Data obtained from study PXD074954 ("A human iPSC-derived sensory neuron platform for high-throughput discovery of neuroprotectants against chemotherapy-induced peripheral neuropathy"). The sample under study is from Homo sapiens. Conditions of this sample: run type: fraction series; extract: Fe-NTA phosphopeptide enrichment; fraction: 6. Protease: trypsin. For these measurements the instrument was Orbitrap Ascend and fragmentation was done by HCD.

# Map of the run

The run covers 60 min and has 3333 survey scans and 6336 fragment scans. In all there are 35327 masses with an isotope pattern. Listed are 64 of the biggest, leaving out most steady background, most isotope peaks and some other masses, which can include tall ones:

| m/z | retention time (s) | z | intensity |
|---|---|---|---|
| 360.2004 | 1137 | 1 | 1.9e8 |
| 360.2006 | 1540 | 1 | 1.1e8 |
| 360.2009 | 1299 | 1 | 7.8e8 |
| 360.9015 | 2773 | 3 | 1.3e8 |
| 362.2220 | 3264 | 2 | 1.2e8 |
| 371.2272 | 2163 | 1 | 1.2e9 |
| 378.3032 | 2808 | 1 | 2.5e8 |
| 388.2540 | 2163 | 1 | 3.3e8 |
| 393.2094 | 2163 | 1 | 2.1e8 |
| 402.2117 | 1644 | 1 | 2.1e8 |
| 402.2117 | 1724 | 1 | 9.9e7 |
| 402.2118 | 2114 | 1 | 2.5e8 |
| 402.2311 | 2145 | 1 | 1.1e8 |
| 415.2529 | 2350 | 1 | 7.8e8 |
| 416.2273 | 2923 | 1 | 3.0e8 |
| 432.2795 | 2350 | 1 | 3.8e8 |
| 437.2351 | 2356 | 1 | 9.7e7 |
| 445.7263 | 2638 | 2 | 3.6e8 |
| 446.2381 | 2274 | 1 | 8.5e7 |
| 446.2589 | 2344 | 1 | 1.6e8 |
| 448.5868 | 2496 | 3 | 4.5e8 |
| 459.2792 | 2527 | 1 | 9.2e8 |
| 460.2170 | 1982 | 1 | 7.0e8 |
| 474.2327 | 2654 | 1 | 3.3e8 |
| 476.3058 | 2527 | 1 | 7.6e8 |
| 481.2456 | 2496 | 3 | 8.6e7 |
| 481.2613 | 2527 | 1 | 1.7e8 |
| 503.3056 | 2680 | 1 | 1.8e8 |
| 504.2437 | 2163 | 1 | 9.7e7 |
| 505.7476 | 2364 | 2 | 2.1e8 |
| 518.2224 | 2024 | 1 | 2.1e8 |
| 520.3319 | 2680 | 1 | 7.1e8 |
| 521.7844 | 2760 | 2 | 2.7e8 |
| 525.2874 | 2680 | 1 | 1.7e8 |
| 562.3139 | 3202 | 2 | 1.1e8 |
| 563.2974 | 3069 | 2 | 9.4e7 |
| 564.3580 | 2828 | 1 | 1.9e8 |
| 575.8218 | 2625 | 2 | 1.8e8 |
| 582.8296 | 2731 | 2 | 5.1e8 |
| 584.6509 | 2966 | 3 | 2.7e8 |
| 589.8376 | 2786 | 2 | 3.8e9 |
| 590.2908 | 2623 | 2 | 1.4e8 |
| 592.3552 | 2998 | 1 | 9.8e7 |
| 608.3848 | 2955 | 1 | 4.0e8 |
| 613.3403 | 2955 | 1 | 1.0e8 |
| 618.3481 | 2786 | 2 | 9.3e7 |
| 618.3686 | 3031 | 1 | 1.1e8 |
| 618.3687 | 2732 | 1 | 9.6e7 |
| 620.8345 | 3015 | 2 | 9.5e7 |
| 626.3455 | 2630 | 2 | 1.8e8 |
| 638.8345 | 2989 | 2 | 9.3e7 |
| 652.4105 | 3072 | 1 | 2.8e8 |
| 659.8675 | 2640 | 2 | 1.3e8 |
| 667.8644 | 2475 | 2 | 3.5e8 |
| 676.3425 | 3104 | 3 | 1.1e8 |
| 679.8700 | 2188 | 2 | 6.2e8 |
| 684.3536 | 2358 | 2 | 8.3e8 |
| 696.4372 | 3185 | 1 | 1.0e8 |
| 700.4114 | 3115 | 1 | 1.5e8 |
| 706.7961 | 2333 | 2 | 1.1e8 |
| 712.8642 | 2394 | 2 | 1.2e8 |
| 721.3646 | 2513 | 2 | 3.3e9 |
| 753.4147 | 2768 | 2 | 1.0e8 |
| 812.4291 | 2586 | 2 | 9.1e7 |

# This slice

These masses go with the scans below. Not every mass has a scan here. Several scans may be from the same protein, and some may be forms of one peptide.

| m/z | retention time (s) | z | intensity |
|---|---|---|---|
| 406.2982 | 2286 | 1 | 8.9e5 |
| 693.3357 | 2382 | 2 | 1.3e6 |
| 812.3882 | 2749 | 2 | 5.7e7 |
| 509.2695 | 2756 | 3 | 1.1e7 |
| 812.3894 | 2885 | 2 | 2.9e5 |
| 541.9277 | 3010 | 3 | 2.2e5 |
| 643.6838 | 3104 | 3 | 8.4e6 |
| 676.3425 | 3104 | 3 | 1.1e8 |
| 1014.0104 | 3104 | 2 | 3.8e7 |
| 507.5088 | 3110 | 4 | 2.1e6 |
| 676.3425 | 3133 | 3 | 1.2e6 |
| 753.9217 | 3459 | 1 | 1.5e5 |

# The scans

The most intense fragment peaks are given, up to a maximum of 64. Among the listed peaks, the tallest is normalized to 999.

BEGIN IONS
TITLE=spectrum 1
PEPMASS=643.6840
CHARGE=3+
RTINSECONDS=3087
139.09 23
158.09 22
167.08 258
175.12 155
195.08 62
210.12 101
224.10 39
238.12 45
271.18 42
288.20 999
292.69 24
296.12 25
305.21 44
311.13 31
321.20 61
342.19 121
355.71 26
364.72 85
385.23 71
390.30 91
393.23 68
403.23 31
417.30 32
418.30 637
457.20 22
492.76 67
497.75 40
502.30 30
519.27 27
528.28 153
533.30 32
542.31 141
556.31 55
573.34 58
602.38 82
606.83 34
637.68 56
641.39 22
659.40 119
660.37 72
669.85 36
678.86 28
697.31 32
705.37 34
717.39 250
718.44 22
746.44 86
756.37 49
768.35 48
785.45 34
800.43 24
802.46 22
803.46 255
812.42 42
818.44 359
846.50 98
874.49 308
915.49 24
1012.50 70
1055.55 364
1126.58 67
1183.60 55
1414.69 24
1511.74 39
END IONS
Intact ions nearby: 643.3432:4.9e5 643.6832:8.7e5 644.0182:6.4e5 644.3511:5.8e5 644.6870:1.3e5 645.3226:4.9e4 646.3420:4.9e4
Match: (tmtpro)-LPSGSGAAS(-h2o)PTGSAVDIR (highly likely)
Protein: Neuroblast differentiation-associated protein AHNAK (AHNAK, Q09666)
Labelled peaks: 175.12 = y1 | 288.20 = y2 | 403.23 = y3 | 502.30 = y4 | 573.34 = y5 | 660.37 = y6 | 717.39 = y7 | 818.44 = y8 | 915.49 = y9 | 492.76 = y10^2+ | 1055.55 = y11 | 528.28 = y11^2+ | 1126.58 = y12 | 1183.60 = y13 | 1414.69 = y16 | 1511.74 = y17 | 756.37 = y17^2+ | 418.30 = b1 | 602.38 = b3 | 659.40 = b4 | 746.44 = b5 | 803.46 = b6 | 874.49 = b7 | 158.09 = y1-NH3 | 271.18 = y2-NH3 | 556.31 = y5-NH3 | 800.43 = y8-H2O | 519.27 = y11-H2O^2+ | 641.39 = b4-H2O | 785.45 = b6-H2O | 390.30 = a1 | 718.44 = a5 | 846.50 = a7 | 637.68 = precursor-H2O^3+ | 139.09 = int(S(-h2o)P-CO) | 167.08 = int(S(-h2o)P) | 238.12 = int(AS(-h2o)P) | 457.20 = int(PSGSGA) | 305.21 = whole tag

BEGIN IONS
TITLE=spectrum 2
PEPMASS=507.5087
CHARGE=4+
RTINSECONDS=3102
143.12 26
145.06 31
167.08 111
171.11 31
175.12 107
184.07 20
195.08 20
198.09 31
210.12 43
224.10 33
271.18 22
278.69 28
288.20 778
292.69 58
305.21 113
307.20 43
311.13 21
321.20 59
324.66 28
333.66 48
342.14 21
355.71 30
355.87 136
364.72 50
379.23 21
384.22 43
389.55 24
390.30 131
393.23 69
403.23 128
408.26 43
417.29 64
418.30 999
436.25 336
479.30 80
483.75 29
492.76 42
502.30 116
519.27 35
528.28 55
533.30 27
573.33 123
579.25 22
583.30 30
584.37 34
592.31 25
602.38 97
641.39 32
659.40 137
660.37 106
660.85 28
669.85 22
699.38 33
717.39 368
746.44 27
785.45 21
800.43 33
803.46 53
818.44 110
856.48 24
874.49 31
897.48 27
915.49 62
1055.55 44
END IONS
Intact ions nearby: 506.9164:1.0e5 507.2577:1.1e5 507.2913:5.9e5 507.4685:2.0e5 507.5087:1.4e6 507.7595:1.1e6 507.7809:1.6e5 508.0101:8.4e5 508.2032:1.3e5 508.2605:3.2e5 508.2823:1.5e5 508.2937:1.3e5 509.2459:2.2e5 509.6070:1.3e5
Relative to scan 1, this peptide measures about 97.98 Da heavier. Recurring here: scan 1's y2, y3, y4, y5, y6, y7, y8 and y9.
Match: (tmtpro)-LPSGSGAAS(ph)PTGSAVDIR (almost certain)
Protein: Neuroblast differentiation-associated protein AHNAK (AHNAK, Q09666)
Labelled peaks: 175.12 = y1 | 288.20 = y2 | 403.23 = y3 | 502.30 = y4 | 573.33 = y5 | 660.37 = y6 | 717.39 = y7 | 818.44 = y8 | 915.49 = y9 | 418.30 = b1 | 602.38 = b3 | 659.40 = b4 | 746.44 = b5 | 803.46 = b6 | 874.49 = b7 | 271.18 = y2-NH3 | 699.38 = y7-H2O | 800.43 = y8-H2O | 897.48 = y9-H2O | 492.76 = y10-H3PO4^2+ | 1055.55 = y11-H3PO4 | 528.28 = y11-H3PO4^2+ | 592.31 = y13-H3PO4^2+ | 584.37 = b3-H2O | 641.39 = b4-H2O | 785.45 = b6-H2O | 856.48 = b7-H2O | 390.30 = a1 | 143.12 = int(AV-CO) | 145.06 = int(SG) | 171.11 = int(AV) | 305.21 = whole tag

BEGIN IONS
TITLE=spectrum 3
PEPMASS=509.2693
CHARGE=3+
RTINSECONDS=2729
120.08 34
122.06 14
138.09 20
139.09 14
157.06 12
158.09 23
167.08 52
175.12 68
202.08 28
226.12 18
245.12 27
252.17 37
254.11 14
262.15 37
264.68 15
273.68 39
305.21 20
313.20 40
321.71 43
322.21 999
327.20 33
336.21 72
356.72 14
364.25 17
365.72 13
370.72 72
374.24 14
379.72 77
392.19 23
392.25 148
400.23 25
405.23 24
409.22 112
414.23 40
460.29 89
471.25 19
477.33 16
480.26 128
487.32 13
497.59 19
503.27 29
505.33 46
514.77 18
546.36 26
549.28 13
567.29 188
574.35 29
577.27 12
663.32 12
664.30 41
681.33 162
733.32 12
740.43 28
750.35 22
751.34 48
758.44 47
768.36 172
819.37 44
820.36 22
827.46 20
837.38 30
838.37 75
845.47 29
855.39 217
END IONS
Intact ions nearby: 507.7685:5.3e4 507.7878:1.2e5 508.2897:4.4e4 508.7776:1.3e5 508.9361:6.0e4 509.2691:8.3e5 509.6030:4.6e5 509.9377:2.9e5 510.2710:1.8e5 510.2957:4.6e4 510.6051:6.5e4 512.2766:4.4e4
Match: (tmtpro)-SLS(-h2o)PSSNSAFSR (more likely than not); or (tmtpro)-SLSPS(-h2o)SNSAFSR (less likely)
The peaks do not settle the modification site.
Protein: Junctional cadherin 5-associated protein (JCAD, Q9P266)
Labelled peaks, taking the likeliest candidate: 175.12 = y1 | 262.15 = y2 | 409.22 = y3 | 480.26 = y4 | 567.29 = y5 | 681.33 = y6 | 768.36 = y7 | 855.39 = y8 | 392.25 = b1 | 505.33 = b2 | 574.35 = b3 | 758.44 = b5 | 845.47 = b6 | 158.09 = y1-NH3 | 245.12 = y2-NH3 | 392.19 = y3-NH3 | 549.28 = y5-H2O | 663.32 = y6-H2O | 664.30 = y6-NH3 | 750.35 = y7-H2O | 751.34 = y7-NH3 | 837.38 = y8-H2O | 838.37 = y8-NH3 | 487.32 = b2-H2O | 740.43 = b5-H2O | 827.46 = b6-H2O | 364.25 = a1 | 477.33 = a2 | 546.36 = a3 | 503.27 = precursor-H2O^3+ | 139.09 = int(S(-h2o)P-CO) | 167.08 = int(S(-h2o)P) | 202.08 = int(SN) | 254.11 = int(S(-h2o)PS) | 120.08 = imm F | 305.21 = whole tag

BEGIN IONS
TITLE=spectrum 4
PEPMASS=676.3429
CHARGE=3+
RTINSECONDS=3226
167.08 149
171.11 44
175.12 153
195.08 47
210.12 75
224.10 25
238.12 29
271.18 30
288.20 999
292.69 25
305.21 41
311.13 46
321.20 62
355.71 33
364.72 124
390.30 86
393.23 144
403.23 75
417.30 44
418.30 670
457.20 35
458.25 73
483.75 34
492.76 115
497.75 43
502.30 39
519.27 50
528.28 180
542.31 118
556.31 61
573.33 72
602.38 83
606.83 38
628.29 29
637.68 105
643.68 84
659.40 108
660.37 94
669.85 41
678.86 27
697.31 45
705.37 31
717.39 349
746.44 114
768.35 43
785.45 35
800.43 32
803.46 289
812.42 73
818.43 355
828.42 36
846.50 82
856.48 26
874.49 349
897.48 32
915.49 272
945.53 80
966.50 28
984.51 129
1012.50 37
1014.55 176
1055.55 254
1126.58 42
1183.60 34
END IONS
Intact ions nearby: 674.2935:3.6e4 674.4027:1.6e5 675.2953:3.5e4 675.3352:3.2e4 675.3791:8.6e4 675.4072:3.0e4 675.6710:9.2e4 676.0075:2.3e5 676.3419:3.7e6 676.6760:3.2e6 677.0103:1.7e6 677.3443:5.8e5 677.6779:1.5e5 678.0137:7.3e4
The same neutral mass as scan 2, at another charge, but 2 min later. The peaks in common include that scan's y2, y3, y4, y5, y6, y7, y8 and y9.
Match: (tmtpro)-LPSGSGAAS(ph)PTGSAVDIR (almost certain)
Protein: Neuroblast differentiation-associated protein AHNAK (AHNAK, Q09666)
Labelled peaks: 175.12 = y1 | 288.20 = y2 | 403.23 = y3 | 502.30 = y4 | 573.33 = y5 | 660.37 = y6 | 717.39 = y7 | 818.43 = y8 | 915.49 = y9 | 458.25 = y9^2+ | 418.30 = b1 | 602.38 = b3 | 659.40 = b4 | 746.44 = b5 | 803.46 = b6 | 874.49 = b7 | 945.53 = b8 | 271.18 = y2-NH3 | 556.31 = y5-NH3 | 800.43 = y8-H2O | 897.48 = y9-H2O | 984.51 = y10-H3PO4 | 492.76 = y10-H3PO4^2+ | 1055.55 = y11-H3PO4 | 528.28 = y11-H3PO4^2+ | 1126.58 = y12-H3PO4 | 1183.60 = y13-H3PO4 | 785.45 = b6-H2O | 856.48 = b7-H2O | 1014.55 = b9-H3PO4 | 390.30 = a1 | 846.50 = a7 | 643.68 = precursor-H3PO4^3+ | 171.11 = int(AV) | 457.20 = int(PSGSGA) | 305.21 = whole tag

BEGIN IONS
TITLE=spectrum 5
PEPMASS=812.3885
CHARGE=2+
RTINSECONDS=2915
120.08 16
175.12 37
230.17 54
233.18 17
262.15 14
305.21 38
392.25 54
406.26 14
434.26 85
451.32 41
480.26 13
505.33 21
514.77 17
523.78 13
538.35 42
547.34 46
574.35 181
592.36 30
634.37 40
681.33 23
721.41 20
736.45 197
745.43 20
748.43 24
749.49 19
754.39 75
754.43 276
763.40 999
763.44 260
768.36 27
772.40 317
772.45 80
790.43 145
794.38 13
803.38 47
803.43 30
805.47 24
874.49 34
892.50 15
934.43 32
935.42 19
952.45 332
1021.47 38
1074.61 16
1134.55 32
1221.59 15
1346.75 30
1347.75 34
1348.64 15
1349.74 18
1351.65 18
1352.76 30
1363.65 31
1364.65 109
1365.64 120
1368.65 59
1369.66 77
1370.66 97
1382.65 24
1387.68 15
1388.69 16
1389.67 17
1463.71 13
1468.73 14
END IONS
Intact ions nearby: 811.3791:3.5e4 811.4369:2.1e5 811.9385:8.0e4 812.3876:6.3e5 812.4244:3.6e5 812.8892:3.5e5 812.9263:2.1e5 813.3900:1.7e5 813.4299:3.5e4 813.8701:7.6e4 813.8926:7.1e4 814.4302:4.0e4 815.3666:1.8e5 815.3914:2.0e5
Match: (tmtpro)-SLS(ph)PSSNSAFSR (almost certain)
Protein: Junctional cadherin 5-associated protein (JCAD, Q9P266)
Labelled peaks: 175.12 = y1 | 262.15 = y2 | 480.26 = y4 | 681.33 = y6 | 768.36 = y7 | 952.45 = y9 | 392.25 = b1 | 505.33 = b2 | 934.43 = y9-H2O | 935.42 = y9-NH3 | 1021.47 = y10-H3PO4 | 1134.55 = y11-H3PO4 | 574.35 = b3-H3PO4 | 763.40 = precursor-H3PO4^2+ | 803.38 = precursor-H2O^2+ | 120.08 = imm F | 305.21 = whole tag

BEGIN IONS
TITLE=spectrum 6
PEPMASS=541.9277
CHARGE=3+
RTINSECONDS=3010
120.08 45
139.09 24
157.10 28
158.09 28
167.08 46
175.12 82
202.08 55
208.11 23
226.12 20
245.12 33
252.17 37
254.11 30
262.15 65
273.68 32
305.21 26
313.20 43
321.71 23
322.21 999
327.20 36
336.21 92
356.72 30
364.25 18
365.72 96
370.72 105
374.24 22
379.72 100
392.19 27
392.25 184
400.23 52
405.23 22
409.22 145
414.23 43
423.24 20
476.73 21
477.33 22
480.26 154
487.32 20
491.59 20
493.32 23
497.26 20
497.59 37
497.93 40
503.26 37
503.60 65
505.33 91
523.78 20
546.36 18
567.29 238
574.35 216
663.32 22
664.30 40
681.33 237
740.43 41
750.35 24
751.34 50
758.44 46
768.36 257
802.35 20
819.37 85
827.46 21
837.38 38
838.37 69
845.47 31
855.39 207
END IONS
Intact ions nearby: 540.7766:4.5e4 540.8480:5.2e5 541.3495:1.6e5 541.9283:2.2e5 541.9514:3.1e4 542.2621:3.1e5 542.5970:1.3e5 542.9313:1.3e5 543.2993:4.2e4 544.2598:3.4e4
The same neutral mass as scan 5, at another charge, but 2 min later. Shared peaks include scan 5's b1, b2, y1, y2, y4, y6 and y7.
Match: (tmtpro)-SLS(ph)PSSNSAFSR (almost certain)
Protein: Junctional cadherin 5-associated protein (JCAD, Q9P266)
Labelled peaks: 175.12 = y1 | 262.15 = y2 | 409.22 = y3 | 480.26 = y4 | 567.29 = y5 | 681.33 = y6 | 768.36 = y7 | 855.39 = y8 | 476.73 = y9^2+ | 392.25 = b1 | 505.33 = b2 | 158.09 = y1-NH3 | 245.12 = y2-NH3 | 392.19 = y3-NH3 | 663.32 = y6-H2O | 664.30 = y6-NH3 | 750.35 = y7-H2O | 751.34 = y7-NH3 | 837.38 = y8-H2O | 838.37 = y8-NH3 | 487.32 = b2-H2O | 574.35 = b3-H3PO4 | 758.44 = b5-H3PO4 | 845.47 = b6-H3PO4 | 364.25 = a1 | 477.33 = a2 | 202.08 = int(SN) | 120.08 = imm F | 305.21 = whole tag

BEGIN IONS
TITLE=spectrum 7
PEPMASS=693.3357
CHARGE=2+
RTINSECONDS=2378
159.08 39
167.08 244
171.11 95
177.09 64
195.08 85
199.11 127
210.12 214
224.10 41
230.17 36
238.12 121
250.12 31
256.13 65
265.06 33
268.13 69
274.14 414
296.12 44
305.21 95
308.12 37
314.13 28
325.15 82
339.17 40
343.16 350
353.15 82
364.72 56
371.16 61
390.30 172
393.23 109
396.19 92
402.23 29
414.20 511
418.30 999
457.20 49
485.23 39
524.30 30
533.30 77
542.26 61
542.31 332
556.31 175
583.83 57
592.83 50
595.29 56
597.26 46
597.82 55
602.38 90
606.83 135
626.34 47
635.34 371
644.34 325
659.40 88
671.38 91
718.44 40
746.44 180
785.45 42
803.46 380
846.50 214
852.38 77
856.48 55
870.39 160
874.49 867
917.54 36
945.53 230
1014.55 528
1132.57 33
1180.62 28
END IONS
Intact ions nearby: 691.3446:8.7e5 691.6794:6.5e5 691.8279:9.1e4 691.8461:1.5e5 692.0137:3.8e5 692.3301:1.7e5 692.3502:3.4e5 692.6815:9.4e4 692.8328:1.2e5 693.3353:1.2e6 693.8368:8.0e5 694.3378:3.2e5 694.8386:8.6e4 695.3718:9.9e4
Against scan 2, the neutral mass is about 641.35 Da lighter. The peaks in common include that scan's b1, b3, b4, b5, b6 and b7. Shifted by that mass: that scan's y8 to 177.09 (y2 here), y9 to 274.14 (y3 here).
Match: (tmtpro)-LPSGSGAAS(ph)PTG (almost certain)
Protein: Neuroblast differentiation-associated protein AHNAK (AHNAK, Q09666)
Labelled peaks: 177.09 = y2 | 274.14 = y3 | 418.30 = b1 | 602.38 = b3 | 659.40 = b4 | 746.44 = b5 | 803.46 = b6 | 874.49 = b7 | 945.53 = b8 | 159.08 = y2-H2O | 256.13 = y3-H2O | 343.16 = y4-H3PO4 | 414.20 = y5-H3PO4 | 485.23 = y6-H3PO4 | 542.26 = y7-H3PO4 | 870.39 = y11-H3PO4 | 785.45 = b6-H2O | 856.48 = b7-H2O | 1014.55 = b9-H3PO4 | 390.30 = a1 | 718.44 = a5 | 846.50 = a7 | 917.54 = a8 | 644.34 = precursor-H3PO4^2+ | 171.11 = int(PT-CO) | 199.11 = int(PT) | 265.06 = int(S(ph)P) | 457.20 = int(PSGSGA) | 305.21 = whole tag

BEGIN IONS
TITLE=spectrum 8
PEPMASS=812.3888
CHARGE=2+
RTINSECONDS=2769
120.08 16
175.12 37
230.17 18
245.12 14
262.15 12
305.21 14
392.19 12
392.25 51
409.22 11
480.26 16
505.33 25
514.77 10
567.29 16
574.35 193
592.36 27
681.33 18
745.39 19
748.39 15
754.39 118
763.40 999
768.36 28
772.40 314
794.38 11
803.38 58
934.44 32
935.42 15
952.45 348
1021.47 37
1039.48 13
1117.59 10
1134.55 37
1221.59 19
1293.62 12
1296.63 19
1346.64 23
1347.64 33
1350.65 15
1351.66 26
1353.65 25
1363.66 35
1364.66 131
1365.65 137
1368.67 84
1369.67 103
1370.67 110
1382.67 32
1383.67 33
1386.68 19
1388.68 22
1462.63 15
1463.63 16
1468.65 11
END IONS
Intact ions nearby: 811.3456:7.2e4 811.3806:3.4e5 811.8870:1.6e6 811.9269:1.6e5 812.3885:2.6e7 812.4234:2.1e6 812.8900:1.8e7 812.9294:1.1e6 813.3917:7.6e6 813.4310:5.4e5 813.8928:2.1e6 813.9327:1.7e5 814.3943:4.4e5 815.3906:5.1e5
Same precursor as scan 5, but 2 min earlier. Recurring here: that scan's b1, b2, y1, y2, y4, y6, y7 and y9.
Match: (tmtpro)-SLS(ph)PSSNSAFSR (almost certain)
Protein: Junctional cadherin 5-associated protein (JCAD, Q9P266)
Labelled peaks: 175.12 = y1 | 262.15 = y2 | 409.22 = y3 | 480.26 = y4 | 567.29 = y5 | 681.33 = y6 | 768.36 = y7 | 952.45 = y9 | 392.25 = b1 | 505.33 = b2 | 245.12 = y2-NH3 | 392.19 = y3-NH3 | 934.44 = y9-H2O | 935.42 = y9-NH3 | 1021.47 = y10-H3PO4 | 1134.55 = y11-H3PO4 | 574.35 = b3-H3PO4 | 1039.48 = b7-H2O | 1117.59 = b9-H3PO4 | 763.40 = precursor-H3PO4^2+ | 803.38 = precursor-H2O^2+ | 120.08 = imm F | 305.21 = whole tag

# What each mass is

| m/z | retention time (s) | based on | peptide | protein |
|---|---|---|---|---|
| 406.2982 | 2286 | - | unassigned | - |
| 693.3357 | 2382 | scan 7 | (tmtpro)-LPSGSGAAS(ph)PTG | AHNAK |
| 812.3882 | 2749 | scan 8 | (tmtpro)-SLS(ph)PSSNSAFSR | JCAD |
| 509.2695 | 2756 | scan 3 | (tmtpro)-SLS(-h2o)PSSNSAFSR (site uncertain) | JCAD |
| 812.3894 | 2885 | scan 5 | (tmtpro)-SLS(ph)PSSNSAFSR | JCAD |
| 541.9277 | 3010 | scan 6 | (tmtpro)-SLS(ph)PSSNSAFSR | JCAD |
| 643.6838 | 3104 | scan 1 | (tmtpro)-LPSGSGAAS(-h2o)PTGSAVDIR | AHNAK |
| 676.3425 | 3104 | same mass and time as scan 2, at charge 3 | (tmtpro)-LPSGSGAAS(ph)PTGSAVDIR | AHNAK |
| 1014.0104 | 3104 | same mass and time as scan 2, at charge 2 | (tmtpro)-LPSGSGAAS(ph)PTGSAVDIR | AHNAK |
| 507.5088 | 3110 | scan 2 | (tmtpro)-LPSGSGAAS(ph)PTGSAVDIR | AHNAK |
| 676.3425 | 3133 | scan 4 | (tmtpro)-LPSGSGAAS(ph)PTGSAVDIR | AHNAK |
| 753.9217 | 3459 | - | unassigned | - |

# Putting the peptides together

- Scans 1, 2, 4 and 7: 2 peptides of Neuroblast differentiation-associated protein AHNAK (AHNAK, Q09666). These scans cover residues 208-225 of its 5890 residues.